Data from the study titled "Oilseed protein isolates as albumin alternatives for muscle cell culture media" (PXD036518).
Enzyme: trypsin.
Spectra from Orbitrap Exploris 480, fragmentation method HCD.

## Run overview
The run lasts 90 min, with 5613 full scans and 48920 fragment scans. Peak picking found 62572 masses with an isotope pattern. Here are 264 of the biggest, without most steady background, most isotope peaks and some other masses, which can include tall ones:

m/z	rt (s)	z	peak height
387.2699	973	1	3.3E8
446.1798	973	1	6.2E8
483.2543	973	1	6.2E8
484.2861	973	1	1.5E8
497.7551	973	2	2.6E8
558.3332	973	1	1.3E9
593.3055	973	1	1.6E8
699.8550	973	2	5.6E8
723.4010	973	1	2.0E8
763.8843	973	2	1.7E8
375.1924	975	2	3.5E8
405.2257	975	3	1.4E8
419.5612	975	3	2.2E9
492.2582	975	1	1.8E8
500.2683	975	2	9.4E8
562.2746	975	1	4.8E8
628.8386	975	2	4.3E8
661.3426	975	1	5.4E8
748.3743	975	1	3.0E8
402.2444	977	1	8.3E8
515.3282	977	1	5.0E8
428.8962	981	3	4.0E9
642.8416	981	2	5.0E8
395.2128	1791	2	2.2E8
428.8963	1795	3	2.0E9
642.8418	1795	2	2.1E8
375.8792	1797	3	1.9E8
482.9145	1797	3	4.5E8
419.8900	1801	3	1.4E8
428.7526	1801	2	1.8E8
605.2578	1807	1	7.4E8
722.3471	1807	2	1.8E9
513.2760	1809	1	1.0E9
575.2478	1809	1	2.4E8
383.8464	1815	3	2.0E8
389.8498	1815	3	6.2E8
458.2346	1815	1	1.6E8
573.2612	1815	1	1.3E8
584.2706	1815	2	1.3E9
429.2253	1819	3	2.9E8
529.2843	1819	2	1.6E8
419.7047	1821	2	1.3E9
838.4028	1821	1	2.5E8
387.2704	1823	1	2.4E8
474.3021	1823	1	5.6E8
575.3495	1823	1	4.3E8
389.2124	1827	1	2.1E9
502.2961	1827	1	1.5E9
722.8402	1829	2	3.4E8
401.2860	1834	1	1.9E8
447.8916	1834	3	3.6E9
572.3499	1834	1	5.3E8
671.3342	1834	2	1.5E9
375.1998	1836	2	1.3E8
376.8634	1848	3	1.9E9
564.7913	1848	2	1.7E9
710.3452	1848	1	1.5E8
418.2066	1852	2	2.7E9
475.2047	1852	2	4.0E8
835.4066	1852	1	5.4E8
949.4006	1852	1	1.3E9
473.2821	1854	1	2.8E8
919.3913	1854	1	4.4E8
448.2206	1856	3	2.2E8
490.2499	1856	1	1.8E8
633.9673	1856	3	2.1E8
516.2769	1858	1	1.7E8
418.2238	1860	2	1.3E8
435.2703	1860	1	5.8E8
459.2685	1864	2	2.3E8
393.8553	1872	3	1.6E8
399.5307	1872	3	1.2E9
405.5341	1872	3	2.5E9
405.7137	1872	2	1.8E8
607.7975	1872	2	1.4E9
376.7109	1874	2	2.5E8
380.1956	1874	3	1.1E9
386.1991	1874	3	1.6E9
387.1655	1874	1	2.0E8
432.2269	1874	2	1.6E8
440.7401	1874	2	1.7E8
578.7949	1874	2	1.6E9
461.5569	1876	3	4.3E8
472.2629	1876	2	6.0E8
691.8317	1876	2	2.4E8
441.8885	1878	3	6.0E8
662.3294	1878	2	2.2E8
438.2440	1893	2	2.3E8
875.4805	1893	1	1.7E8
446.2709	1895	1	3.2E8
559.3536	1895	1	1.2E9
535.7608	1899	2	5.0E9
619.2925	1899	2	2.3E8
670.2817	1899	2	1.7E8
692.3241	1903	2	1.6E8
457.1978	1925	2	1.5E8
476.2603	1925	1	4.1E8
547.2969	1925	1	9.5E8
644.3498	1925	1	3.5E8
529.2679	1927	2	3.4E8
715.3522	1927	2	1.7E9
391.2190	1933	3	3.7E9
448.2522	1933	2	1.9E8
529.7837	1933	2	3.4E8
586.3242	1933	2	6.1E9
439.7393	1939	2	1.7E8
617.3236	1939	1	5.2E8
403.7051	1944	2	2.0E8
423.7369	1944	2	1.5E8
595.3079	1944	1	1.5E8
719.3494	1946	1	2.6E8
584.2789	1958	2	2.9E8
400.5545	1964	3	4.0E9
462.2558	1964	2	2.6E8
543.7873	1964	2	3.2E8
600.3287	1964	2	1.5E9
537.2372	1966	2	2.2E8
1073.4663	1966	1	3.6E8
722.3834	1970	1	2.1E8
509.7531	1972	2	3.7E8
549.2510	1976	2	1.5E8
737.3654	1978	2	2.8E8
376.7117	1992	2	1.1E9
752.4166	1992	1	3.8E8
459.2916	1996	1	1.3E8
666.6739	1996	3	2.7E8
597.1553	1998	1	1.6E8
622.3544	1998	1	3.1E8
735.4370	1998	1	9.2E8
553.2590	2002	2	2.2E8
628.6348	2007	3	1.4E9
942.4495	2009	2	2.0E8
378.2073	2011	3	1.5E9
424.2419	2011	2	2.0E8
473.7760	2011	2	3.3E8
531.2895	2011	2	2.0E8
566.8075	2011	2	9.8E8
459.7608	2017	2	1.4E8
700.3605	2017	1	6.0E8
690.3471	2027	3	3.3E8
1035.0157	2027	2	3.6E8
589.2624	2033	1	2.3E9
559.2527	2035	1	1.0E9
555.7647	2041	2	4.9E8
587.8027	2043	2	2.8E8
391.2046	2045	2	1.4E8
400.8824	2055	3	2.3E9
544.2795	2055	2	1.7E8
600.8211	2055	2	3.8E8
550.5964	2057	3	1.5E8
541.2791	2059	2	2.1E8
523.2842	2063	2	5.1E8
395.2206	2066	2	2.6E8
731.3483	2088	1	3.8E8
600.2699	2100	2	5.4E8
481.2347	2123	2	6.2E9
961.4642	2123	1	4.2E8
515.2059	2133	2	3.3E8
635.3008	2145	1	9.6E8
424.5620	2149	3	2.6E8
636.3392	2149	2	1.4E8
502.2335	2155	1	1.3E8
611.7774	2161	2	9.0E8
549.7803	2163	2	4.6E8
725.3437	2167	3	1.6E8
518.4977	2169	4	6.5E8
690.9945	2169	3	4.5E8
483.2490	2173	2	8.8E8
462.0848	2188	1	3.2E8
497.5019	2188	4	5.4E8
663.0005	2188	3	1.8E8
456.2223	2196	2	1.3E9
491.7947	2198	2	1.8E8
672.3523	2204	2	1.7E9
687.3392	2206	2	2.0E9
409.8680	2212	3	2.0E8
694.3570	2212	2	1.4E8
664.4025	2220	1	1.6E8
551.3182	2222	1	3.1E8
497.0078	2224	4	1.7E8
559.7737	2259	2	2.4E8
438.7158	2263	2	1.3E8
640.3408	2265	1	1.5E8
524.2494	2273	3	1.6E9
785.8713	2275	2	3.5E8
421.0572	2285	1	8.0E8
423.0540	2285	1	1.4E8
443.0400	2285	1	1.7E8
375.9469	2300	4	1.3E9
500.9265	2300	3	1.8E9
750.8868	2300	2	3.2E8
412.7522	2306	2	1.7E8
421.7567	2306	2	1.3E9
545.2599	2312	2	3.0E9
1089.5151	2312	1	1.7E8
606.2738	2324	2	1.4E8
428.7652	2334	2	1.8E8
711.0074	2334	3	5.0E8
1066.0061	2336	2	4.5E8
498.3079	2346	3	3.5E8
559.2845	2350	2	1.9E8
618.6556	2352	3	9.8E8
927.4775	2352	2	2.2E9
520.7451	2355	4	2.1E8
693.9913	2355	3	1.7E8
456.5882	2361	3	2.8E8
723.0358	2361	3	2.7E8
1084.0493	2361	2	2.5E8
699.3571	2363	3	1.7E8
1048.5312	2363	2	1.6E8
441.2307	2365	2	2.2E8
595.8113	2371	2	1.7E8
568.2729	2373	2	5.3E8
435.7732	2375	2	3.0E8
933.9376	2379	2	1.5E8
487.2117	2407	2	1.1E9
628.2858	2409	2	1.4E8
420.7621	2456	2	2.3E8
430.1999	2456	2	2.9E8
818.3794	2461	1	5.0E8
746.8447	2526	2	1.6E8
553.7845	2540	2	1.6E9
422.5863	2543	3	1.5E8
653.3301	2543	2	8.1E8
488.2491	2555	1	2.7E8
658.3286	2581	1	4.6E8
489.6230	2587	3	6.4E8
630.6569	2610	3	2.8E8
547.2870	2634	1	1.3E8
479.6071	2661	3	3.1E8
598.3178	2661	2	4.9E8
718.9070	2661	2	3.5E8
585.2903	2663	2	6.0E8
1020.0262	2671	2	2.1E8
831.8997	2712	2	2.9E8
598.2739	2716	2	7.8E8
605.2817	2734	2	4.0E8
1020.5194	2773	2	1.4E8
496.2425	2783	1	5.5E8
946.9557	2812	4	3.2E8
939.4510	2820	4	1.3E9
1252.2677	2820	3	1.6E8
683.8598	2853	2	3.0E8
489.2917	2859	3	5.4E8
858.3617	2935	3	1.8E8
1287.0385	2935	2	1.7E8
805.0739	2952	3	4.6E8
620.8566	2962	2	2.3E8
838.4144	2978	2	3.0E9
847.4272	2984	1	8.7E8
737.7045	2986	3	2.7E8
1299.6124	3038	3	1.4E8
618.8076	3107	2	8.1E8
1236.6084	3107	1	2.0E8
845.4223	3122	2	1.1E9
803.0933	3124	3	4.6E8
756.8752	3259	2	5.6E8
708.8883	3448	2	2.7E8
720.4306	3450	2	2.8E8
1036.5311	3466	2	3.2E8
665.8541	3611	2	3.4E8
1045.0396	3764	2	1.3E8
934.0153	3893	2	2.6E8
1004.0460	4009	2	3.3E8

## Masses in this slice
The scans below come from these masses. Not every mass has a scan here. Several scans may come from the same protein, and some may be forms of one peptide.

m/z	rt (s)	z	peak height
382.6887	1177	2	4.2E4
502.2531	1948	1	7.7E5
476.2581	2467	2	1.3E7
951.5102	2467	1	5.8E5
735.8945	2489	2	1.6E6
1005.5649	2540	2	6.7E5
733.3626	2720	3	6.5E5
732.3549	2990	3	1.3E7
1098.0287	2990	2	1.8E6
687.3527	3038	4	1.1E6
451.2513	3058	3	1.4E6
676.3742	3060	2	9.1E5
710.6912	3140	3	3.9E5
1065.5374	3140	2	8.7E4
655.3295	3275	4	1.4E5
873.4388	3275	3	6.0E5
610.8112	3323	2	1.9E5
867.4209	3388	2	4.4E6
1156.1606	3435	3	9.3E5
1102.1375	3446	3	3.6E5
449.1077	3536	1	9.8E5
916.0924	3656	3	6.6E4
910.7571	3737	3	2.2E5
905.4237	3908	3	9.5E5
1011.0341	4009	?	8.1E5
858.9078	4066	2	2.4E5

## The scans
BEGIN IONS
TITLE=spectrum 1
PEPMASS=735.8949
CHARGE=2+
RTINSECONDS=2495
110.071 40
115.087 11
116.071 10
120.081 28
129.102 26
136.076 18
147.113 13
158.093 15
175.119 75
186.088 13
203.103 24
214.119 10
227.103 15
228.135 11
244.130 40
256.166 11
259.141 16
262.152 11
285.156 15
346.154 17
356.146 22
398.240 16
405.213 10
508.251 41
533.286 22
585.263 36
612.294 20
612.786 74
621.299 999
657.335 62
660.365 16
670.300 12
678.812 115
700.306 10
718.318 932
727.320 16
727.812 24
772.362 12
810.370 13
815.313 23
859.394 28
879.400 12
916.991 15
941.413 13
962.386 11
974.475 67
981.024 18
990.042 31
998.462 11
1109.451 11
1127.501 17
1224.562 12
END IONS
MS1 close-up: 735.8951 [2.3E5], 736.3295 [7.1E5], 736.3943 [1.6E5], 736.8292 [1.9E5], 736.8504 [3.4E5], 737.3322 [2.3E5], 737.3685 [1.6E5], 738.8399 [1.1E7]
Possible sequences:
#1 LAAAAVPSESLENAK | 40%
From: Uncharacterized protein (HID58_081242, A0ABQ7Y771), if the peptide is right
Fragment annotation: 129.102 -> y1-H2O, 147.113 -> y1, 256.166 -> b3, 398.240 -> b5, 974.475 -> y9

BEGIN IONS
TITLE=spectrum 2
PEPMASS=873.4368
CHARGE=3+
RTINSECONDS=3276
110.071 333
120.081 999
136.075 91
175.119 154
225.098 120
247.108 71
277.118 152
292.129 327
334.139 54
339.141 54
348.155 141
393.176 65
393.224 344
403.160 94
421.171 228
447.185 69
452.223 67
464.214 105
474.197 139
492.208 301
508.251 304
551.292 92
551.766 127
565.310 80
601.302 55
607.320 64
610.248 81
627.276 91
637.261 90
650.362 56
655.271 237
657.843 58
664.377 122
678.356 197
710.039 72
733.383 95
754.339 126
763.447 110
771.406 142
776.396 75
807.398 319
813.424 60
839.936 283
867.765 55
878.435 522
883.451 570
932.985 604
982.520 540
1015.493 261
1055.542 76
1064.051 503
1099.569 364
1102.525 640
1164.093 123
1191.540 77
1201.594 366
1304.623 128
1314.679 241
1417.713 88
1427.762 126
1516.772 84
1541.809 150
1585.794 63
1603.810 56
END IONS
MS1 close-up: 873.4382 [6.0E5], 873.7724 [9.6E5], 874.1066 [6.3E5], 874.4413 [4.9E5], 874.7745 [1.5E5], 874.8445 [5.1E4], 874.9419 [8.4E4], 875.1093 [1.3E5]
Possible sequences:
#1 SGFEAYVVSHNLLVSHAEAVDAFR | 99%
From: thioglucosidase (HID58_043531, A0ABQ8BI90)
Fragment annotation: 110.071 -> Imm-H, 120.081 -> Imm-F, 136.075 -> Imm-Y, 175.119 -> y1, 225.098 -> int SH, 277.118 -> int FE, 292.129 -> b3, 334.139 -> int GFE, 339.141 -> int SHN, 348.155 -> int FEA, 393.176 -> a4, 393.224 -> y3, 403.160 -> b4-H2O, 421.171 -> b4, 452.223 -> int SHNL, 464.214 -> a5, 474.197 -> b5-H2O, 492.208 -> b5, 508.251 -> y4, 551.766 -> y10^2+, 601.302 -> y11^2+, 607.320 -> y5, 627.276 -> a6, 637.261 -> b6-H2O, 655.271 -> b6, 657.843 -> y12^2+, 678.356 -> y6, 754.339 -> b7, 771.406 -> y14^2+, 776.396 -> y21^3+, 807.398 -> y7, 839.936 -> y15^2+, 867.765 -> parent-NH3^3+, 878.435 -> y8, 883.451 -> y16^2+, 932.985 -> y17^2+, 982.520 -> y18^2+, 1015.493 -> y9, 1055.542 -> y19-NH3^2+, 1064.051 -> y19^2+, 1099.569 -> y20^2+, 1102.525 -> y10, 1164.093 -> y21^2+, 1191.540 -> b11, 1201.594 -> y11, 1304.623 -> b12, 1314.679 -> y12, 1417.713 -> b13, 1427.762 -> y13, 1516.772 -> b14, 1541.809 -> y14, 1585.794 -> b15-H2O, 1603.810 -> b15

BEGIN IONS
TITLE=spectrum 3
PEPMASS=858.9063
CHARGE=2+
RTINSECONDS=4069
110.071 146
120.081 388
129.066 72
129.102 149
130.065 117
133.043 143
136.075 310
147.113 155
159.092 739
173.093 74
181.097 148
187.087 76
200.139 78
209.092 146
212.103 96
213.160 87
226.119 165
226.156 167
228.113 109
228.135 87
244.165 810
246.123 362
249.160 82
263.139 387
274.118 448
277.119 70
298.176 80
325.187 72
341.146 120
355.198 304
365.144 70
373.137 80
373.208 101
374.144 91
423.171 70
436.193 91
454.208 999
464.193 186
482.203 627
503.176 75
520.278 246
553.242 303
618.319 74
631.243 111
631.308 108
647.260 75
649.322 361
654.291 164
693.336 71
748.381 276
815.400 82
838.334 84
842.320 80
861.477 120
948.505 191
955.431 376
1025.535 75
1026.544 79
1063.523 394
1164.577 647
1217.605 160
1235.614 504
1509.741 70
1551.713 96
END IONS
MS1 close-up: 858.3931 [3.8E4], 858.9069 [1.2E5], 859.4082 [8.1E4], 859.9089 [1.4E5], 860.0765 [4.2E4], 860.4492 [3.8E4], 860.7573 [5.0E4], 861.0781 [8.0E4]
Possible sequences:
#1 (pyro)-QPSWATDSLVEFEPK | 99%
From: thioglucosidase (HID58_043531, A0ABQ8BI90)
Fragment annotation: 120.081 -> Imm-F, 129.102 -> y1-H2O, 147.113 -> y1, 159.092 -> Imm-W, 173.093 -> int AT, 181.097 -> a2, 209.092 -> b2, 213.160 -> int LV, 226.156 -> y2-H2O, 244.165 -> y2, 246.123 -> int SW-CO, 274.118 -> int SW, 277.119 -> int EF, 355.198 -> y3-H2O, 373.208 -> y3, 454.208 -> a4, 464.193 -> b4-H2O, 482.203 -> b4, 520.278 -> y4, 553.242 -> b5, 618.319 -> y11^2+, 631.308 -> y5-H2O, 649.322 -> y5, 654.291 -> b6, 748.381 -> y6, 838.334 -> b8-H2O, 861.477 -> y7, 948.505 -> y8, 1063.523 -> y9, 1164.577 -> y10, 1217.605 -> y11-H2O, 1235.614 -> y11

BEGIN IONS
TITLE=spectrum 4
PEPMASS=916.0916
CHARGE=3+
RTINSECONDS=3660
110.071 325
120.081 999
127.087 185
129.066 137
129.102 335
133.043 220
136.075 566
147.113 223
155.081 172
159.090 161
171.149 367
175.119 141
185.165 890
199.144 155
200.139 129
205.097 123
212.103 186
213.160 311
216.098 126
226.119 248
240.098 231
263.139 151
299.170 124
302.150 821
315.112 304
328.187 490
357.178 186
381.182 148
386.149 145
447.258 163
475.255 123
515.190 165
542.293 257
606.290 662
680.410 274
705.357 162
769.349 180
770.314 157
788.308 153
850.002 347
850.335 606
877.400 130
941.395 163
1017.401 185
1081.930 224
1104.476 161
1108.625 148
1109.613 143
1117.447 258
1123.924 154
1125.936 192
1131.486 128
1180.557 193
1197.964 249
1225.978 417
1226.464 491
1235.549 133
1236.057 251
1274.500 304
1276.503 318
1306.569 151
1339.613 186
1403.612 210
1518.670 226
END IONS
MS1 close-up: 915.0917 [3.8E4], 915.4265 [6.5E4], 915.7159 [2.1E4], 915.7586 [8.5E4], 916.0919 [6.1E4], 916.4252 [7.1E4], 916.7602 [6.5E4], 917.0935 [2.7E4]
Possible sequences:
#1 VLDFIM(ox)GWHLDPTTYGDYPQSM(ox)K | 98%
From: thioglucosidase (HID58_043531, A0ABQ8BI90)
Fragment annotation: 110.071 -> Imm-H, 120.081 -> Imm-F, 129.102 -> y1-H2O, 136.075 -> Imm-Y, 147.113 -> y1, 159.090 -> Imm-W, 185.165 -> a2, 213.160 -> b2, 328.187 -> b3, 381.182 -> y3, 447.258 -> a4, 475.255 -> b4, 542.293 -> y5-CH4SO, 606.290 -> y5, 705.357 -> y6-CH4SO, 769.349 -> y6, 877.400 -> y8-CH4SO, 941.395 -> y8, 1104.476 -> y9, 1306.569 -> y11, 1339.613 -> y12-CH4SO, 1403.612 -> y12, 1518.670 -> y13

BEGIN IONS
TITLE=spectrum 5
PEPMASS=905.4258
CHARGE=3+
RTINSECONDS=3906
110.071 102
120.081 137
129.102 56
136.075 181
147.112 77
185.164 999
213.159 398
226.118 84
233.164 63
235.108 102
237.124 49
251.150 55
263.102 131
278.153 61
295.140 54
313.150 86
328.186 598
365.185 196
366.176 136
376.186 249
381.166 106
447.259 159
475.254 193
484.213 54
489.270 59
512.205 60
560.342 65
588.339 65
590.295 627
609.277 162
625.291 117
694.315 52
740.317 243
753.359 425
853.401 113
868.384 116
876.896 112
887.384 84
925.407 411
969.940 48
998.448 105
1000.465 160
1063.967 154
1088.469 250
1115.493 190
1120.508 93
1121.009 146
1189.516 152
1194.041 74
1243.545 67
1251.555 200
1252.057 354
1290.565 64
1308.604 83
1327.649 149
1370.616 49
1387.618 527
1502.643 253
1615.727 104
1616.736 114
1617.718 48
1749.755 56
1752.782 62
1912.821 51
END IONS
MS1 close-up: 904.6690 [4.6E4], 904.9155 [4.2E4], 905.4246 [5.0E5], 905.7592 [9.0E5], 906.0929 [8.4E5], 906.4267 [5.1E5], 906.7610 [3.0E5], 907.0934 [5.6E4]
Compared with scan 4, the neutral mass is about 32.00 Da lighter. Shared peaks include scan 4's b2, b3, b4 and y1.
Possible sequences:
#1 VLDFIMGWHLDPTTYGDYPQSMK | 99%
From: thioglucosidase (HID58_043531, A0ABQ8BI90)
Fragment annotation: 110.071 -> Imm-H, 120.081 -> Imm-F, 129.102 -> y1-H2O, 136.075 -> Imm-Y, 147.112 -> y1, 185.164 -> a2, 213.159 -> b2, 226.118 -> int PQ, 235.108 -> int DF-CO, 251.150 -> int HL, 263.102 -> int DF, 278.153 -> y2, 295.140 -> int PQS-H2O, 313.150 -> int PQS, 328.186 -> b3, 365.185 -> y3, 366.176 -> int HLD, 376.186 -> int LDF, 381.166 -> int GWH, 447.259 -> a4, 475.254 -> b4, 489.270 -> int LDFI, 512.205 -> int MGWH, 560.342 -> a5, 588.339 -> b5, 590.295 -> y5, 694.315 -> y12^2+, 753.359 -> y6, 868.384 -> y7, 876.896 -> y15^2+, 925.407 -> y8, 969.940 -> y16^2+, 998.448 -> y17^2+, 1063.967 -> y18^2+, 1088.469 -> y9, 1120.508 -> y19^2+, 1121.009 -> y19^2+ 13C, 1189.516 -> y10, 1194.041 -> y20^2+, 1251.555 -> y21^2+, 1252.057 -> y21^2+ 13C, 1290.565 -> y11, 1327.649 -> b11, 1387.618 -> y12, 1502.643 -> y13, 1615.727 -> y14, 1616.736 -> y14 13C, 1752.782 -> y15

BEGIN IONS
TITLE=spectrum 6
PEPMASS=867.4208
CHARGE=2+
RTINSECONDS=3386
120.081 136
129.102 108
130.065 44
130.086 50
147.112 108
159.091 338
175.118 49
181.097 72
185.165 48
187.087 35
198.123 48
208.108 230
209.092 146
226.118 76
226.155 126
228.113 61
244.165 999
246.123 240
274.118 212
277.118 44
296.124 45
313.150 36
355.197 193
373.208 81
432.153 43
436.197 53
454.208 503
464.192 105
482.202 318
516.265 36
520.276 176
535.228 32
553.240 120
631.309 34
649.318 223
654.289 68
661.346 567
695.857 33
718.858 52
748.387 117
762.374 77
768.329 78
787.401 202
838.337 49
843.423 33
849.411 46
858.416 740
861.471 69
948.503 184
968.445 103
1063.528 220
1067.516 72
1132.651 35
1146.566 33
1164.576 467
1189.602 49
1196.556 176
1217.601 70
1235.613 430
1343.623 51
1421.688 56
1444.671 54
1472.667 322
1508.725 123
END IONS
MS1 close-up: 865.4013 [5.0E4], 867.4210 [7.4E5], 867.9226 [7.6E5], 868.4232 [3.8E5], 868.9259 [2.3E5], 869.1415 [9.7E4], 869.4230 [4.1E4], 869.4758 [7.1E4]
Compared with scan 3, the neutral mass is about 17.03 Da heavier. Recurring here: that scan's y4, y5, y6, y7, y8, y9, y10 and y11. Moved by the same mass: scan 3's b2 to 226.118.
Possible sequences:
#1 QPSWATDSLVEFEPK | 99%
From: thioglucosidase (HID58_043531, A0ABQ8BI90)
Fragment annotation: 120.081 -> Imm-F, 129.102 -> y1-H2O, 130.086 -> y1-NH3, 147.112 -> y1, 159.091 -> Imm-W, 198.123 -> a2, 208.108 -> b2-H2O, 209.092 -> b2-NH3, 226.118 -> b2, 226.155 -> y2-H2O, 244.165 -> y2, 246.123 -> int SW-CO, 274.118 -> int SW, 277.118 -> int EF, 296.124 -> b3-NH3, 313.150 -> b3, 355.197 -> y3-H2O, 373.208 -> y3, 482.202 -> b4-NH3, 520.276 -> y4, 553.240 -> b5-NH3, 631.309 -> y5-H2O, 649.318 -> y5, 654.289 -> b6-NH3, 748.387 -> y6, 768.329 -> b7-H2O, 858.416 -> parent-H2O^2+, 861.471 -> y7, 948.503 -> y8, 968.445 -> b9-H2O, 1063.528 -> y9, 1067.516 -> b10-H2O, 1146.566 -> y10-H2O, 1164.576 -> y10, 1196.556 -> b11-H2O, 1217.601 -> y11-H2O, 1235.613 -> y11, 1343.623 -> b12-H2O, 1421.688 -> y12, 1472.667 -> b13-H2O, 1508.725 -> y13

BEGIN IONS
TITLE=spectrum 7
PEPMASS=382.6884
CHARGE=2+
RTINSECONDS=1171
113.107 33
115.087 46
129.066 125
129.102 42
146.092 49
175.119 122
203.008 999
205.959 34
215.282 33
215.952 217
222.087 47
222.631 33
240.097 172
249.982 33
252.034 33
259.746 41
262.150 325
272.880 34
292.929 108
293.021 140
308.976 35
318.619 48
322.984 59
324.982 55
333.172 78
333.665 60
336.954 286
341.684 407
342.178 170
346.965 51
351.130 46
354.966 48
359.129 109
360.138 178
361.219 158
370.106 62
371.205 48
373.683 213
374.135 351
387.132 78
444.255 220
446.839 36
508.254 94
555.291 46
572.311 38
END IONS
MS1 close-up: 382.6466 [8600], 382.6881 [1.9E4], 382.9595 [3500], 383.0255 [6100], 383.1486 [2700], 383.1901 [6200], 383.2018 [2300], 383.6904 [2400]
Possible sequences: no confident match

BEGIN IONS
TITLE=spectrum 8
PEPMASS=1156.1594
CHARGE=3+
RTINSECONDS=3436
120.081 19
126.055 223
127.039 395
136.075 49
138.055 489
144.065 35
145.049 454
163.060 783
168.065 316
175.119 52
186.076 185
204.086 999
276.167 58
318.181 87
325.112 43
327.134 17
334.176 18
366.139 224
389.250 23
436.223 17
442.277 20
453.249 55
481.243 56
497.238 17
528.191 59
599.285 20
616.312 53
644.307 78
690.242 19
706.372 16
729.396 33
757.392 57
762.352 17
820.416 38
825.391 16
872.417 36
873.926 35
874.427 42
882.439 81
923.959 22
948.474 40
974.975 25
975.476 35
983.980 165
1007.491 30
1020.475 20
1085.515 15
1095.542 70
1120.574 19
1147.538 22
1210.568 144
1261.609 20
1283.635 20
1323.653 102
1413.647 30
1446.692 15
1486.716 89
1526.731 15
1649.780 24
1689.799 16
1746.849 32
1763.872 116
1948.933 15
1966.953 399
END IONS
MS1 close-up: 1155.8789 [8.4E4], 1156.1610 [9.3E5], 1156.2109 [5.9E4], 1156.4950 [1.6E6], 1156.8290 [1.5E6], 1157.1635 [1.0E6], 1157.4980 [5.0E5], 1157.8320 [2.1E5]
Possible sequences:
#1 FGLYYIDFQNN(HexNAc2Hex8)LTR | 90%
From: thioglucosidase (HID58_043531, A0ABQ8BI90)
Fragment annotation: 120.081 -> Imm-F, 136.075 -> Imm-Y, 138.055 -> ox HexNAc fragment, 144.065 -> ox HexNAc fragment, 168.065 -> ox HexNAc-2H2O, 175.119 -> y1, 186.076 -> ox HexNAc-H2O, 204.086 -> ox HexNAc, 276.167 -> y2, 318.181 -> b3, 327.134 -> int YY, 334.176 -> int GLY, 366.139 -> ox HexHexNAc, 389.250 -> y3, 453.249 -> a4, 481.243 -> b4, 497.238 -> int GLYY, 528.191 -> ox Hex2HexNAc, 616.312 -> a5, 644.307 -> b5, 729.396 -> a6, 757.392 -> b6, 872.417 -> b7, 882.439 -> Y0^2+, 983.980 -> Y1^2+, 1007.491 -> y8, 1085.515 -> Y2^2+, 1120.574 -> y9, 1147.538 -> b9, 1283.635 -> y10, 1446.692 -> y11, 1763.872 -> Y0, 1966.953 -> Y1

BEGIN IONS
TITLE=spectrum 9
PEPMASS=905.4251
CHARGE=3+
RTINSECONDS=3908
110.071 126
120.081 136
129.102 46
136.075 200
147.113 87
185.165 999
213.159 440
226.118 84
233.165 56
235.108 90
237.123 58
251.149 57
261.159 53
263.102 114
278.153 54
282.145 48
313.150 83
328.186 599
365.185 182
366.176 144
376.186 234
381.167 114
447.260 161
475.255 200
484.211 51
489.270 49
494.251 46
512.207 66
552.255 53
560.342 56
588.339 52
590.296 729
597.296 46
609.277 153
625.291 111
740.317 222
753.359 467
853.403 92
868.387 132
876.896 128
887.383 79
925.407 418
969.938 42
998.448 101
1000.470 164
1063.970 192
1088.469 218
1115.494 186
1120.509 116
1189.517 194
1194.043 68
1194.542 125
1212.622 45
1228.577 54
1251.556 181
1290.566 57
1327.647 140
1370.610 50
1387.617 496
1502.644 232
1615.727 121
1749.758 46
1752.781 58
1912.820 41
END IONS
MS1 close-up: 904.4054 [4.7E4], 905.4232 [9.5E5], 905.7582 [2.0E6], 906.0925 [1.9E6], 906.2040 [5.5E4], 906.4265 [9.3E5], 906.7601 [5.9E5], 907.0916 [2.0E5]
The same precursor as scan 5 and at about the same time. Shared peaks include scan 5's y15, y15^2+, y16^2+, y17^2+, y18^2+, y19^2+, y20^2+ and y21^2+.
Possible sequences:
#1 VLDFIMGWHLDPTTYGDYPQSMK | 99%
From: thioglucosidase (HID58_043531, A0ABQ8BI90)
Fragment annotation: 110.071 -> Imm-H, 120.081 -> Imm-F, 129.102 -> y1-H2O, 136.075 -> Imm-Y, 147.113 -> y1, 185.165 -> a2, 213.159 -> b2, 226.118 -> int PQ, 233.165 -> int FI-CO, 235.108 -> int DF-CO, 251.149 -> int HL, 261.159 -> int FI, 263.102 -> int DF, 278.153 -> y2, 313.150 -> int PQS, 328.186 -> b3, 365.185 -> y3, 366.176 -> int HLD, 376.186 -> int LDF, 381.167 -> int GWH, 447.260 -> a4, 475.255 -> b4, 489.270 -> int LDFI, 494.251 -> int GWHL, 512.207 -> int MGWH, 552.255 -> int WHLD, 560.342 -> a5, 588.339 -> b5, 590.296 -> y5, 753.359 -> y6, 868.387 -> y7, 876.896 -> y15^2+, 925.407 -> y8, 969.938 -> y16^2+, 998.448 -> y17^2+, 1063.970 -> y18^2+, 1088.469 -> y9, 1120.509 -> y19^2+, 1189.517 -> y10, 1194.043 -> y20^2+, 1194.542 -> y20^2+ 13C, 1212.622 -> b10, 1251.556 -> y21^2+, 1290.566 -> y11, 1327.647 -> b11, 1387.617 -> y12, 1502.644 -> y13, 1615.727 -> y14, 1752.781 -> y15

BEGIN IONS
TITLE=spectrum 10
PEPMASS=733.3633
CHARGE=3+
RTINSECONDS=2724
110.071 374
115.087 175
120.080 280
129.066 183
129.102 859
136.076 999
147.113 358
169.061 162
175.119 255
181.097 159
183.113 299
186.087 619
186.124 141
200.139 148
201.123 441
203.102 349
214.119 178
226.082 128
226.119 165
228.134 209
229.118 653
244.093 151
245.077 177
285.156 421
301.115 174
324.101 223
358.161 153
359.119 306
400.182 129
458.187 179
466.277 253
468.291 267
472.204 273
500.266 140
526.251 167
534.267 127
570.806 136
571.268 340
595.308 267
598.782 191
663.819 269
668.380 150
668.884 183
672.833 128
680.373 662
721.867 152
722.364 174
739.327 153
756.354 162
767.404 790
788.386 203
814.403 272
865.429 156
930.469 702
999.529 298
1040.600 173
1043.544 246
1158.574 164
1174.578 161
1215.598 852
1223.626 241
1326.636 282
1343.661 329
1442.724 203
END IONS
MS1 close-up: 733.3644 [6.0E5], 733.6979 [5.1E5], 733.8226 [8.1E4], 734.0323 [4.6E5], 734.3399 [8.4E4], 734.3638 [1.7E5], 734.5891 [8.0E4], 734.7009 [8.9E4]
Possible sequences:
#1 LDENVGQVQGDLYSPDHAIK | 99%
From: Uncharacterized protein (HID58_081242, A0ABQ7Y771)
Fragment annotation: 110.071 -> Imm-H, 129.102 -> y1-H2O, 136.076 -> Imm-Y, 147.113 -> y1, 186.087 -> int GQ, 186.124 -> int NV-CO, 200.139 -> int QV-CO, 201.123 -> a2, 214.119 -> int NV, 226.082 -> int EN-H2O, 228.134 -> int QV, 229.118 -> b2, 244.093 -> int EN, 245.077 -> int DE, 285.156 -> int VGQ, 301.115 -> int QGD, 358.161 -> b3, 359.119 -> int DEN, 400.182 -> int ENVG, 458.187 -> int DENV, 468.291 -> y4, 472.204 -> b4, 534.267 -> int PDHAI, 571.268 -> b5, 663.819 -> y12-NH3^2+, 680.373 -> y6, 721.867 -> y13^2+, 722.364 -> y13^2+ 13C, 739.327 -> b7-NH3, 756.354 -> b7, 767.404 -> y7, 814.403 -> y15^2+, 930.469 -> y8, 1043.544 -> y9, 1158.574 -> y10, 1215.598 -> y11, 1326.636 -> y12-NH3, 1343.661 -> y12, 1442.724 -> y13

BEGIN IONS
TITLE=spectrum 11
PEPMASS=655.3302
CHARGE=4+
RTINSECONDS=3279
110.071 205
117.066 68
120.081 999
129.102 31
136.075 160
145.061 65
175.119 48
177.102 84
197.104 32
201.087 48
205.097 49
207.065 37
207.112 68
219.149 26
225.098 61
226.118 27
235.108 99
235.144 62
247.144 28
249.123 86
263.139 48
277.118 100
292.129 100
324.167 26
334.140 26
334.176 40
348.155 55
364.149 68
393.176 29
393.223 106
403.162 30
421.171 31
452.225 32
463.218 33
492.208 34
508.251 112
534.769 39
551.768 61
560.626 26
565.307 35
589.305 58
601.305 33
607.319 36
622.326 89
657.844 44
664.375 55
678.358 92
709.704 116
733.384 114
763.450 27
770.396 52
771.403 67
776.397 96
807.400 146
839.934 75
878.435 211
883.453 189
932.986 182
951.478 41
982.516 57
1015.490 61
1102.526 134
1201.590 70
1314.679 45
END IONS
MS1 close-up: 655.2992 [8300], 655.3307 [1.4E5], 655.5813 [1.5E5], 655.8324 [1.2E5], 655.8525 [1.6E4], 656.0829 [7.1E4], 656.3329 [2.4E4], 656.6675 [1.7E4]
Same neutral mass as scan 2, at another charge and at about the same time. Shared peaks include scan 2's y12, y12^2+, y14^2+, y15^2+, y16^2+, y17^2+, y18^2+ and y21^3+.
Possible sequences:
#1 SGFEAYVVSHNLLVSHAEAVDAFR | 99%
From: thioglucosidase (HID58_043531, A0ABQ8BI90)
Fragment annotation: 110.071 -> Imm-H, 117.066 -> a2, 120.081 -> Imm-F, 136.075 -> Imm-Y, 145.061 -> b2, 175.119 -> y1, 177.102 -> int GF-CO, 197.104 -> int SH-CO, 201.087 -> int EA, 205.097 -> int GF, 207.112 -> int AY-CO, 225.098 -> int SH, 235.108 -> int AY, 235.144 -> int YV-CO, 249.123 -> int FE-CO, 263.139 -> int YV, 277.118 -> int FE, 292.129 -> b3, 324.167 -> int VSH, 334.140 -> int GFE, 334.176 -> int AYV, 348.155 -> int FEA, 364.149 -> int EAY, 393.176 -> a4, 393.223 -> y3, 403.162 -> b4-H2O, 421.171 -> b4, 452.225 -> int SHNL, 463.218 -> int EAYV, 492.208 -> b5, 508.251 -> y4, 551.768 -> y10^2+, 589.305 -> y16^3+, 601.305 -> y11^2+, 607.319 -> y5, 622.326 -> y17^3+, 657.844 -> y12^2+, 678.358 -> y6, 709.704 -> y19^3+, 733.384 -> y20^3+, 771.403 -> y14^2+, 776.397 -> y21^3+, 807.400 -> y7, 839.934 -> y15^2+, 878.435 -> y8, 883.453 -> y16^2+, 932.986 -> y17^2+, 982.516 -> y18^2+, 1015.490 -> y9, 1102.526 -> y10, 1201.590 -> y11, 1314.679 -> y12

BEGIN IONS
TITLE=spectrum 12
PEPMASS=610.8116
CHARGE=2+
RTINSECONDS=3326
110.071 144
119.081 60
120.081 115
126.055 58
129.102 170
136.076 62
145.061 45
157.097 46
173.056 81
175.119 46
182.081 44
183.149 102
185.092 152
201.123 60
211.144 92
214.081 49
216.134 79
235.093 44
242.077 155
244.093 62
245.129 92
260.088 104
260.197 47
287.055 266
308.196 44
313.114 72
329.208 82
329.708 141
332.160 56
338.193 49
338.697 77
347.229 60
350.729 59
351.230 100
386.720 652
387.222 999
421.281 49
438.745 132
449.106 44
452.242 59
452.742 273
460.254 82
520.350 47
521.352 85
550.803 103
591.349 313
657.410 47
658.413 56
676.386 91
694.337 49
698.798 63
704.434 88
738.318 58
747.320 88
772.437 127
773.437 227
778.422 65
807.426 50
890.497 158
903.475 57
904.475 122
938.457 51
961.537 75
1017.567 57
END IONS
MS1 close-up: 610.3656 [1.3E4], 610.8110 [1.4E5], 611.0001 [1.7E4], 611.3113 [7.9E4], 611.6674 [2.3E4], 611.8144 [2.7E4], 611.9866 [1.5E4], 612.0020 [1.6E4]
Possible sequences:
#1 DGSAGELPFSKL | 99%
From: Uncharacterized protein (HID58_081242, A0ABQ7Y771)
Fragment annotation: 120.081 -> Imm-F, 145.061 -> a2, 173.056 -> b2, 242.077 -> b3-H2O, 260.088 -> b3, 260.197 -> y2, 313.114 -> b4-H2O, 347.229 -> y3, 591.349 -> y5, 704.434 -> y6, 890.497 -> y8, 961.537 -> y9

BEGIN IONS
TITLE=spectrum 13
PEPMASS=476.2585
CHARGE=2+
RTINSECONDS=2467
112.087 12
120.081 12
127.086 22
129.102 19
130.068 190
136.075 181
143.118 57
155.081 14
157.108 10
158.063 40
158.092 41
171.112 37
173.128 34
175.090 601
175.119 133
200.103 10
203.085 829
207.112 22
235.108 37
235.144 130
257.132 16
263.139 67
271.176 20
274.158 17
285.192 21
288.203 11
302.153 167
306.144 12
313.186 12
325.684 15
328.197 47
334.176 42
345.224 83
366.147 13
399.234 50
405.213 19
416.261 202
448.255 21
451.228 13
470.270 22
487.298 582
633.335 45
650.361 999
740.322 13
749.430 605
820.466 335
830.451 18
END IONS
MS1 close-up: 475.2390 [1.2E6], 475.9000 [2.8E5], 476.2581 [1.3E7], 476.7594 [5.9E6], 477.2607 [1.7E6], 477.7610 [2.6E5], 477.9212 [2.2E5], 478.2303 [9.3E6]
Possible sequences:
#1 MAVYAAGLR | 99%
From: thioglucosidase (HID58_043531, A0ABQ8BI90)
Fragment annotation: 112.087 -> Imm-R-NH3, 136.075 -> Imm-Y, 143.118 -> int AV-CO, 157.108 -> y1-H2O, 158.092 -> y1-NH3, 171.112 -> int AV, 175.090 -> a2, 175.119 -> y1, 200.103 -> int AAG, 203.085 -> b2, 207.112 -> int YA-CO, 235.108 -> int YA, 235.144 -> int VY-CO, 263.139 -> int VY, 271.176 -> y2-NH3, 274.158 -> a3, 288.203 -> y2, 302.153 -> b3, 306.144 -> int YAA, 313.186 -> int AAGL, 325.684 -> y6^2+, 328.197 -> y3-NH3, 334.176 -> int AVY, 345.224 -> y3, 399.234 -> y4-NH3, 405.213 -> int AVYA, 416.261 -> y4, 470.270 -> y5-NH3, 487.298 -> y5, 633.335 -> y6-NH3, 650.361 -> y6, 749.430 -> y7, 820.466 -> y8

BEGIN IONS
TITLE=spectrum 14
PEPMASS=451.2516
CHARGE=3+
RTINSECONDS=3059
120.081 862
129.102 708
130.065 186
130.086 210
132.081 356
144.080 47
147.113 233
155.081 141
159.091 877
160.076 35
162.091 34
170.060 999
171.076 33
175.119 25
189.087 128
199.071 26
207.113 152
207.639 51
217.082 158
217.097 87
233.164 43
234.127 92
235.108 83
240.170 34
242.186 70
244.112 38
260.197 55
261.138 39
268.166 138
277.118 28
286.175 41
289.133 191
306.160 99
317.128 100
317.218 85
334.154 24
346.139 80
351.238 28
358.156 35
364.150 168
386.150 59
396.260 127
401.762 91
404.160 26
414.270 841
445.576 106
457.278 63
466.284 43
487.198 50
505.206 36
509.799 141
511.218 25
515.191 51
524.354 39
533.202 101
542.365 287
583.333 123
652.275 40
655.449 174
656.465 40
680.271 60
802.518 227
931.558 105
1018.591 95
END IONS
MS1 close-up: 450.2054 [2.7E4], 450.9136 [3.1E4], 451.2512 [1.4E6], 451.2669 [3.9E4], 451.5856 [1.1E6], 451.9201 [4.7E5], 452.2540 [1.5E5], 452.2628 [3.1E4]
Possible sequences:
#1 WFSEFLKPGLK | 99%
From: thioglucosidase (HID58_043531, A0ABQ8BI90)
Fragment annotation: 120.081 -> Imm-F, 129.102 -> y1-H2O, 130.086 -> y1-NH3, 147.113 -> y1, 155.081 -> int PG, 159.091 -> Imm-W, 189.087 -> int SE-CO, 199.071 -> int SE-H2O, 207.113 -> int FS-CO, 207.639 -> y4^2+, 217.082 -> int SE, 217.097 -> int FS-H2O, 235.108 -> int FS, 242.186 -> y2-H2O, 260.197 -> y2, 268.166 -> int PGL, 277.118 -> int EF, 306.160 -> a2, 317.218 -> y3, 334.154 -> b2, 346.139 -> int FSE-H2O, 364.150 -> int FSE, 396.260 -> y4-H2O, 401.762 -> y7^2+, 414.270 -> y4, 445.576 -> parent-NH3^3+, 457.278 -> y8-H2O^2+, 466.284 -> y8^2+, 509.799 -> y9^2+, 511.218 -> int FSEF, 542.365 -> y5, 583.333 -> y10^2+, 655.449 -> y6, 802.518 -> y7, 931.558 -> y8, 1018.591 -> y9

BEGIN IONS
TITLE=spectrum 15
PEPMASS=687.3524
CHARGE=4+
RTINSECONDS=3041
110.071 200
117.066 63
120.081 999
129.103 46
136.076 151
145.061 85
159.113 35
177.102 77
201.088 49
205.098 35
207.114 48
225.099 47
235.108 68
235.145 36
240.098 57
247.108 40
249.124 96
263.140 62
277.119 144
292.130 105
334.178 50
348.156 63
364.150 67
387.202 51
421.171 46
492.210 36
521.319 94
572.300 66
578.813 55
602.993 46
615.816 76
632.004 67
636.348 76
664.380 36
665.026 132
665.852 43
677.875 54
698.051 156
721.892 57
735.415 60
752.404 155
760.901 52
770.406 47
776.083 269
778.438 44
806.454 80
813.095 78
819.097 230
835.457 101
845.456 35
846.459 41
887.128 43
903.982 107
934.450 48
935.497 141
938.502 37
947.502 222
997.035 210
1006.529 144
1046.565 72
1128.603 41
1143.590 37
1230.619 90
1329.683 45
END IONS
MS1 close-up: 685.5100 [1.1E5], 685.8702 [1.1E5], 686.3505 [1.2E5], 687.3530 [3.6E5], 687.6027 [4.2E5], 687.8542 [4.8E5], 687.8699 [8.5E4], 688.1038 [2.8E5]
Compared with scan 11, this peptide measures about 128.09 Da heavier. Shared peaks include that scan's b2, b3, b4 and b5. Shifted by that mass: that scan's y3 to 521.319 (y4 here), y4 to 636.348 (y5 here), y5 to 735.415 (y6 here), y6 to 806.454 (y7 here), y7 to 935.497 (y8 here).
Possible sequences:
#1 SGFEAYVVSHNLLVSHAEAVDAFRK | 99%
From: thioglucosidase (HID58_043531, A0ABQ8BI90)
Fragment annotation: 110.071 -> Imm-H, 117.066 -> a2, 120.081 -> Imm-F, 129.103 -> y1-H2O, 136.076 -> Imm-Y, 145.061 -> b2, 177.102 -> int GF-CO, 201.088 -> int EA, 205.098 -> int GF, 207.114 -> int AY-CO, 225.099 -> int SH, 235.108 -> int AY, 235.145 -> int YV-CO, 249.124 -> int FE-CO, 263.140 -> int YV, 277.119 -> int FE, 292.130 -> b3, 334.178 -> int AYV, 348.156 -> int FEA, 364.150 -> int EAY, 421.171 -> b4, 492.210 -> b5, 521.319 -> y4, 572.300 -> y10^2+, 602.993 -> y16^3+, 615.816 -> y11^2+, 632.004 -> y17^3+, 636.348 -> y5, 665.026 -> y18^3+, 698.051 -> y19^3+, 721.892 -> y13^2+, 735.415 -> y6, 752.404 -> y20^3+, 776.083 -> y21^3+, 778.438 -> y14^2+, 806.454 -> y7, 819.097 -> y22^3+, 835.457 -> y15^2+, 887.128 -> y24^3+, 903.982 -> y16^2+, 935.497 -> y8, 938.502 -> y17-H2O^2+, 947.502 -> y17^2+, 997.035 -> y18^2+, 1006.529 -> y9, 1046.565 -> y19^2+, 1143.590 -> y10, 1230.619 -> y11, 1329.683 -> y12

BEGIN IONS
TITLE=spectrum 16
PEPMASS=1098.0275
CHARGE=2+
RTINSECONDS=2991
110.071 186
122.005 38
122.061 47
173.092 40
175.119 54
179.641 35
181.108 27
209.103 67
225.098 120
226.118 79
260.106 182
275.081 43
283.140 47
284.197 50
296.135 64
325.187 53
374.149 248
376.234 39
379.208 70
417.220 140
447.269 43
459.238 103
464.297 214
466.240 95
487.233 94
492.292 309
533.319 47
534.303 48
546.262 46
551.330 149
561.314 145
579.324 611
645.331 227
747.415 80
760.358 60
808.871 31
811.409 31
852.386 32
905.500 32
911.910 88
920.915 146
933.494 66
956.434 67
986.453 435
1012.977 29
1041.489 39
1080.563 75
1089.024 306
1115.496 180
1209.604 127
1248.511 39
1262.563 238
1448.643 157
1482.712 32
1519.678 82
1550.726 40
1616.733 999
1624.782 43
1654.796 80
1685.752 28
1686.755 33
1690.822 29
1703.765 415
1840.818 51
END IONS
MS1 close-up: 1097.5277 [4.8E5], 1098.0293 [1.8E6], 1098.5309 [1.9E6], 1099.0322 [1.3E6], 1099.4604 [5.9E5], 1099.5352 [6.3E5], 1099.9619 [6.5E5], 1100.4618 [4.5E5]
Possible sequences:
#1 IGIAHSPAWFEPEDVEGGQR | 99%
From: thioglucosidase (HID58_043531, A0ABQ8BI90)
Fragment annotation: 110.071 -> Imm-H, 175.119 -> y1, 181.108 -> int AH-CO, 209.103 -> int AH, 225.098 -> int HS, 284.197 -> b3, 296.135 -> int AHS, 379.208 -> int GIAH, 417.220 -> y4, 464.297 -> a5, 492.292 -> b5, 546.262 -> y5, 551.330 -> a6, 561.314 -> b6-H2O, 579.324 -> b6, 645.331 -> y6, 747.415 -> b8, 760.358 -> y7, 808.871 -> y14^2+, 852.386 -> y15^2+, 905.500 -> a9, 911.910 -> y16-H2O^2+, 920.915 -> y16^2+, 933.494 -> b9, 956.434 -> y17^2+, 986.453 -> y9, 1012.977 -> y18^2+, 1041.489 -> y19^2+, 1080.563 -> b10, 1089.024 -> parent-H2O^2+, 1115.496 -> y10, 1209.604 -> b11, 1262.563 -> y11, 1448.643 -> y12, 1519.678 -> y13, 1550.726 -> b14, 1616.733 -> y14, 1685.752 -> y15-H2O, 1686.755 -> y15-H2O 13C, 1703.765 -> y15, 1840.818 -> y16

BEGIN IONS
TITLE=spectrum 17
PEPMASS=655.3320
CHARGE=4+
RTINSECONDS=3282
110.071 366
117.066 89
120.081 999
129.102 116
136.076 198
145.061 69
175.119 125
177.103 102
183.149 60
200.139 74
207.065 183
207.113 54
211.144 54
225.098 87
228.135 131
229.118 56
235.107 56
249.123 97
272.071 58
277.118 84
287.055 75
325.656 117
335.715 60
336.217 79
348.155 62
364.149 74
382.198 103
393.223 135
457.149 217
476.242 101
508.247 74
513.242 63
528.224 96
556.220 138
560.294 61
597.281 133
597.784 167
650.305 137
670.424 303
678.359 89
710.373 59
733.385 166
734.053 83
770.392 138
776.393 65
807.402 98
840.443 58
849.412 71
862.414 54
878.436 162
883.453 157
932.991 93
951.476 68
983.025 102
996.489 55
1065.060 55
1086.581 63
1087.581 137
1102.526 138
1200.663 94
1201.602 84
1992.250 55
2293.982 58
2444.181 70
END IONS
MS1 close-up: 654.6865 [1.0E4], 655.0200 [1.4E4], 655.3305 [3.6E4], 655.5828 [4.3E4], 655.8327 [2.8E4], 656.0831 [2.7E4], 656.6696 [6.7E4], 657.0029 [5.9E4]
Same precursor as scan 11 and at about the same time. Recurring here: that scan's y7, y8, y10, y11, y16^2+, y17^2+, y20^3+ and y21^3+.
Possible sequences:
#1 SGFEAYVVSHNLLVSHAEAVDAFR | 99%
From: thioglucosidase (HID58_043531, A0ABQ8BI90)
Fragment annotation: 110.071 -> Imm-H, 117.066 -> a2, 120.081 -> Imm-F, 136.076 -> Imm-Y, 145.061 -> b2, 175.119 -> y1, 200.139 -> int NL-CO, 207.113 -> int AY-CO, 225.098 -> int SH, 228.135 -> int NL, 235.107 -> int AY, 249.123 -> int FE-CO, 277.118 -> int FE, 348.155 -> int FEA, 364.149 -> int EAY, 393.223 -> y3, 508.247 -> y4, 560.294 -> y15^3+, 678.359 -> y6, 733.385 -> y20^3+, 776.393 -> y21^3+, 807.402 -> y7, 862.414 -> b16-NH3^2+, 878.436 -> y8, 883.453 -> y16^2+, 932.991 -> y17^2+, 1102.526 -> y10, 1201.602 -> y11, 2444.181 -> b23

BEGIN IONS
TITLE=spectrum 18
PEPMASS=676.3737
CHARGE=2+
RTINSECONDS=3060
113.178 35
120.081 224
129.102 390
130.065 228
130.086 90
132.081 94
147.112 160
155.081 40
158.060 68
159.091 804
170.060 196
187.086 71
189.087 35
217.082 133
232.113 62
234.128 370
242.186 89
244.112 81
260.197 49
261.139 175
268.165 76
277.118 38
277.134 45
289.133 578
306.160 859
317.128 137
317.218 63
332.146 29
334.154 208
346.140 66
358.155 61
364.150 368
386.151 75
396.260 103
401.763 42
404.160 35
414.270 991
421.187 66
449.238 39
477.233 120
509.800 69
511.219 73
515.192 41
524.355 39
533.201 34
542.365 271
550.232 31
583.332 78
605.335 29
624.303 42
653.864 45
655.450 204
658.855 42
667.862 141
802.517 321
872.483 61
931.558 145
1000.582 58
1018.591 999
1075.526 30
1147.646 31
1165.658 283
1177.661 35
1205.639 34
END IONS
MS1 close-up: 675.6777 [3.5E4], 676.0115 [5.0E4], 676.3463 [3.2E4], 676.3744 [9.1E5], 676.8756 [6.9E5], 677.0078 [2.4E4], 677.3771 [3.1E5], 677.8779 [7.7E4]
Same neutral mass as scan 14, at another charge and at about the same time. Recurring here: that scan's y5, y6, y7, y7^2+, y8, y9, y9^2+ and y10^2+.
Possible sequences:
#1 WFSEFLKPGLK | 99%
From: thioglucosidase (HID58_043531, A0ABQ8BI90)
Fragment annotation: 120.081 -> Imm-F, 129.102 -> y1-H2O, 130.086 -> y1-NH3, 147.112 -> y1, 155.081 -> int PG, 159.091 -> Imm-W, 189.087 -> int SE-CO, 217.082 -> int SE, 242.186 -> y2-H2O, 260.197 -> y2, 268.165 -> int PGL, 277.118 -> int EF, 306.160 -> a2, 317.218 -> y3, 334.154 -> b2, 346.140 -> int FSE-H2O, 364.150 -> int FSE, 396.260 -> y4-H2O, 401.763 -> y7^2+, 414.270 -> y4, 421.187 -> b3, 477.233 -> int SEFL, 509.800 -> y9^2+, 511.219 -> int FSEF, 542.365 -> y5, 550.232 -> b4, 583.332 -> y10^2+, 655.450 -> y6, 667.862 -> parent-NH3^2+, 802.517 -> y7, 931.558 -> y8, 1000.582 -> y9-H2O, 1018.591 -> y9, 1075.526 -> b9-NH3, 1147.646 -> y10-H2O, 1165.658 -> y10, 1205.639 -> b10

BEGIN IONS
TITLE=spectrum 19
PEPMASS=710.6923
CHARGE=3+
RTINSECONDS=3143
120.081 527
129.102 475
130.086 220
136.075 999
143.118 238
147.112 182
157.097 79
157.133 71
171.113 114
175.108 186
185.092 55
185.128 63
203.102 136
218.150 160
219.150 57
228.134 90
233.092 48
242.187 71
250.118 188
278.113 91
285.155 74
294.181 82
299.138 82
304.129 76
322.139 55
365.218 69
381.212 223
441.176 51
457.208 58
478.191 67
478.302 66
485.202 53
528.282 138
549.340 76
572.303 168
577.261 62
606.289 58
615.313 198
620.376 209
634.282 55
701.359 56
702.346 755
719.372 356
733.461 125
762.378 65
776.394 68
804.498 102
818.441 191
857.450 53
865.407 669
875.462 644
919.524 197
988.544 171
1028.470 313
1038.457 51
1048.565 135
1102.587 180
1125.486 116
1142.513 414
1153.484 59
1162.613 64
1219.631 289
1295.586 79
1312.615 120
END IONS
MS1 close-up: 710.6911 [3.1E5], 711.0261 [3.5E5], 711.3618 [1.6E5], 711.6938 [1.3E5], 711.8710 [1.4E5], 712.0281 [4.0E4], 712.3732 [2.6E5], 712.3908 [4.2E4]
Possible sequences:
#1 LKGSADFVGINYYSSFYAK | 99%
From: thioglucosidase (HID58_043531, A0ABQ8BI90)
Fragment annotation: 120.081 -> Imm-F, 129.102 -> y1-H2O, 130.086 -> y1-NH3, 136.075 -> Imm-Y, 143.118 -> int GI-CO, 147.112 -> y1, 157.097 -> int VG, 171.113 -> int GI, 218.150 -> y2, 228.134 -> int IN, 242.187 -> b2, 250.118 -> int NY-CO, 278.113 -> int NY, 285.155 -> int GIN, 304.129 -> int SSF-H2O, 322.139 -> int SSF, 381.212 -> y3, 441.176 -> int NYY, 485.202 -> int YSSF, 528.282 -> y4, 572.303 -> b6, 615.313 -> y5, 701.359 -> b7-H2O, 702.346 -> y6, 719.372 -> b7, 818.441 -> b8, 857.450 -> b9-H2O, 865.407 -> y7, 875.462 -> b9, 988.544 -> b10, 1028.470 -> y8, 1102.587 -> b11, 1125.486 -> y9-NH3, 1142.513 -> y9, 1295.586 -> y11-NH3, 1312.615 -> y11
Further peaks fit a co-eluting peptide: TTGNEDAIAALAFK/2 at m/z 711.37, with 203.102 -> b2, 294.181 -> y2, 365.218 -> y3, 478.302 -> y4, 549.340 -> y5, 620.376 -> y6, 733.461 -> y7, 804.498 -> y8, 919.524 -> y9, 1048.565 -> y10, 1162.613 -> y11, 1219.631 -> y12

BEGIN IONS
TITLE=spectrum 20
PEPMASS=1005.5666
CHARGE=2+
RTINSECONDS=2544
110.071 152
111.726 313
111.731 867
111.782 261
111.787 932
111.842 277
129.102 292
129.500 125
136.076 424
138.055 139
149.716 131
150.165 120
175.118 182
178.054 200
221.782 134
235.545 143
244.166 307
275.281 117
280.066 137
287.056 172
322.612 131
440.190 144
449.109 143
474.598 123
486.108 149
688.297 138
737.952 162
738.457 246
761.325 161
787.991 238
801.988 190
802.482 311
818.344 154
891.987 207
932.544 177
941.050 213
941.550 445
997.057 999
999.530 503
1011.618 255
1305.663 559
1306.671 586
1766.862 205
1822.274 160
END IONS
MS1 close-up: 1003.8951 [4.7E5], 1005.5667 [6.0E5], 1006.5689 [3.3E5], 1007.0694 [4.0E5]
Possible sequences: no confident match

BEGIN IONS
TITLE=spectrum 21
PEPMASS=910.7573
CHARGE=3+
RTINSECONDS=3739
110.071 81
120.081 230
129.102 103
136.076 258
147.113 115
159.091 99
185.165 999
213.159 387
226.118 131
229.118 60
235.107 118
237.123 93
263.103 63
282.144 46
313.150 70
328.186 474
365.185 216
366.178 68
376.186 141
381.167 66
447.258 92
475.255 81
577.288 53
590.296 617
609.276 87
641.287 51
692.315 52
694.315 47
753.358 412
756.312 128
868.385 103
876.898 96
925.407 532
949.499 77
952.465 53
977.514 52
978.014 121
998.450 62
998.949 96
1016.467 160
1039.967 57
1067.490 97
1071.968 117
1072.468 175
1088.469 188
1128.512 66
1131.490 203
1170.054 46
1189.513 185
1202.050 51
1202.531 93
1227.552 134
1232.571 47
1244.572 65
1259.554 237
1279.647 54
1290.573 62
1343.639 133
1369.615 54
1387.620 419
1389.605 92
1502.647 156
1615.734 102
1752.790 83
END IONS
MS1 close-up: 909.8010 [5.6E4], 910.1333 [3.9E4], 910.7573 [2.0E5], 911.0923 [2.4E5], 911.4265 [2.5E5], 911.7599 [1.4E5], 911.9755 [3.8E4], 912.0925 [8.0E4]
Against scan 4, the neutral mass is about 16.00 Da lighter. Shared peaks include scan 4's b2, b3, b4 and y1. Shifted by that mass: scan 4's y3 to 365.185, y5 to 590.296, y6 to 753.358, y8 to 925.407, y9 to 1088.469.
Possible sequences:
#1 VLDFIM(ox)GWHLDPTTYGDYPQSMK | 99%
From: thioglucosidase (HID58_043531, A0ABQ8BI90)
Fragment annotation: 110.071 -> Imm-H, 120.081 -> Imm-F, 129.102 -> y1-H2O, 136.076 -> Imm-Y, 147.113 -> y1, 159.091 -> Imm-W, 185.165 -> a2, 213.159 -> b2, 226.118 -> int PQ, 229.118 -> int LD, 235.107 -> int DF-CO, 263.103 -> int DF, 313.150 -> int PQS, 328.186 -> b3, 365.185 -> y3, 366.178 -> int HLD, 376.186 -> int LDF, 381.167 -> int GWH, 447.258 -> a4, 475.255 -> b4, 590.296 -> y5, 694.315 -> y12^2+, 753.358 -> y6, 868.385 -> y7, 876.898 -> y15^2+, 925.407 -> y8, 998.450 -> y17^2+, 998.949 -> y17^2+ 13C, 1039.967 -> y18-CH4SO^2+, 1071.968 -> y18^2+, 1072.468 -> y18^2+ 13C, 1088.469 -> y9, 1128.512 -> y19^2+, 1189.513 -> y10, 1202.050 -> y20^2+, 1227.552 -> y21-CH4SO^2+, 1259.554 -> y21^2+, 1279.647 -> b11-CH4SO, 1290.573 -> y11, 1343.639 -> b11, 1369.615 -> y12-H2O, 1387.620 -> y12, 1502.647 -> y13, 1615.734 -> y14, 1752.790 -> y15

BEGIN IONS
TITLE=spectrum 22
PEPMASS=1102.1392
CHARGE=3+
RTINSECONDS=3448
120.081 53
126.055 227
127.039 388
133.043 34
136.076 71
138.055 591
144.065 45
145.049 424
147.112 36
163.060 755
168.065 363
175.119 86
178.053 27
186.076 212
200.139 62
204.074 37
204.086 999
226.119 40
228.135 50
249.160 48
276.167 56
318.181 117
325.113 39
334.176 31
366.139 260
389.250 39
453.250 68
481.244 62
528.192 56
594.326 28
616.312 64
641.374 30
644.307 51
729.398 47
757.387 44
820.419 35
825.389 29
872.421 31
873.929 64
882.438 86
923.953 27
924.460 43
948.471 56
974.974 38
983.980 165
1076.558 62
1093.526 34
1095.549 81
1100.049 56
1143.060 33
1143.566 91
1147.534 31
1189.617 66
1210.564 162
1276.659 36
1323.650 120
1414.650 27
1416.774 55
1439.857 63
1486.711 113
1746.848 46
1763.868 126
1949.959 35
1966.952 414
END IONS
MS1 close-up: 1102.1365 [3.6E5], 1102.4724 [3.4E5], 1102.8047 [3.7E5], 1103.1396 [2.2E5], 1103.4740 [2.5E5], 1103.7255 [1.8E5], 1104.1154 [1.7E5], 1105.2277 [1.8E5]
Possible sequences:
#1 FGLYYIDFQNN(HexNAc2Hex7)LTR | 90%
From: thioglucosidase (HID58_043531, A0ABQ8BI90)
Fragment annotation: 120.081 -> Imm-F, 136.076 -> Imm-Y, 138.055 -> ox HexNAc fragment, 144.065 -> ox HexNAc fragment, 168.065 -> ox HexNAc-2H2O, 175.119 -> y1, 186.076 -> ox HexNAc-H2O, 200.139 -> int NL-CO, 204.086 -> ox HexNAc, 228.135 -> int NL, 276.167 -> y2, 318.181 -> b3, 334.176 -> int GLY, 366.139 -> ox HexHexNAc, 389.250 -> y3, 453.250 -> a4, 481.244 -> b4, 528.192 -> ox Hex2HexNAc, 616.312 -> a5, 644.307 -> b5, 729.398 -> a6, 757.387 -> b6, 872.421 -> b7, 882.438 -> Y0^2+, 983.980 -> Y1^2+, 1147.534 -> b9, 1763.868 -> Y0, 1966.952 -> Y1

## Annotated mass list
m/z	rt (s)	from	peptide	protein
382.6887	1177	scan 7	unassigned	-
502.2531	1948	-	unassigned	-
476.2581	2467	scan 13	MAVYAAGLR	thioglucosidase (A0ABQ8BI90)
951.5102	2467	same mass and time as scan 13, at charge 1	MAVYAAGLR	thioglucosidase (A0ABQ8BI90)
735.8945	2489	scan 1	LAAAAVPSESLENAK (only a guess)	Uncharacterized protein (A0ABQ7Y771), if the peptide is right
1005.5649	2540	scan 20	unassigned	-
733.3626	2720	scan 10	LDENVGQVQGDLYSPDHAIK	Uncharacterized protein (A0ABQ7Y771)
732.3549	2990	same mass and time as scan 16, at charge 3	IGIAHSPAWFEPEDVEGGQR	thioglucosidase (A0ABQ8BI90)
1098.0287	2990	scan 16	IGIAHSPAWFEPEDVEGGQR	thioglucosidase (A0ABQ8BI90)
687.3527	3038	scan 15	SGFEAYVVSHNLLVSHAEAVDAFRK	thioglucosidase (A0ABQ8BI90)
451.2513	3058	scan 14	WFSEFLKPGLK	thioglucosidase (A0ABQ8BI90)
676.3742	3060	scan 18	WFSEFLKPGLK	thioglucosidase (A0ABQ8BI90)
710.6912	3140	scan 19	LKGSADFVGINYYSSFYAK	thioglucosidase (A0ABQ8BI90)
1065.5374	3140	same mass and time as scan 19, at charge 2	LKGSADFVGINYYSSFYAK	thioglucosidase (A0ABQ8BI90)
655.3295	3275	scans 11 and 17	SGFEAYVVSHNLLVSHAEAVDAFR	thioglucosidase (A0ABQ8BI90)
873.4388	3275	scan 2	SGFEAYVVSHNLLVSHAEAVDAFR	thioglucosidase (A0ABQ8BI90)
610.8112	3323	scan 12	DGSAGELPFSKL	Uncharacterized protein (A0ABQ7Y771)
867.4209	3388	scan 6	QPSWATDSLVEFEPK	thioglucosidase (A0ABQ8BI90)
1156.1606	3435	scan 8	FGLYYIDFQNN(HexNAc2Hex8)LTR	thioglucosidase (A0ABQ8BI90)
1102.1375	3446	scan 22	FGLYYIDFQNN(HexNAc2Hex7)LTR	thioglucosidase (A0ABQ8BI90)
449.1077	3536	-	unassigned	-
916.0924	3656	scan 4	VLDFIM(ox)GWHLDPTTYGDYPQSM(ox)K	thioglucosidase (A0ABQ8BI90)
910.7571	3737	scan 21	VLDFIM(ox)GWHLDPTTYGDYPQSMK	thioglucosidase (A0ABQ8BI90)
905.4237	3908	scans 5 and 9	VLDFIMGWHLDPTTYGDYPQSMK	thioglucosidase (A0ABQ8BI90)
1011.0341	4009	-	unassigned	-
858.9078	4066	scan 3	(pyro)-QPSWATDSLVEFEPK	thioglucosidase (A0ABQ8BI90)

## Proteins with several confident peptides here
- Scans 2, 3, 4, 5, 6, 8, 9, 11, 13, 14, 15, 16, 17, 18, 19, 21 and 22: 9 peptides of thioglucosidase (HID58_043531, A0ABQ8BI90). These scans cover residues 236-260, 269-288, 293-315, 333-351, 360-374, 391-399, 485-498 and 506-516 of its 528 residues.
- Scans 10 and 12: 2 peptides of Uncharacterized protein (HID58_081242, A0ABQ7Y771). These scans cover residues 40-59 and 167-178 of its 178 residues. Scan 1 may belong here too.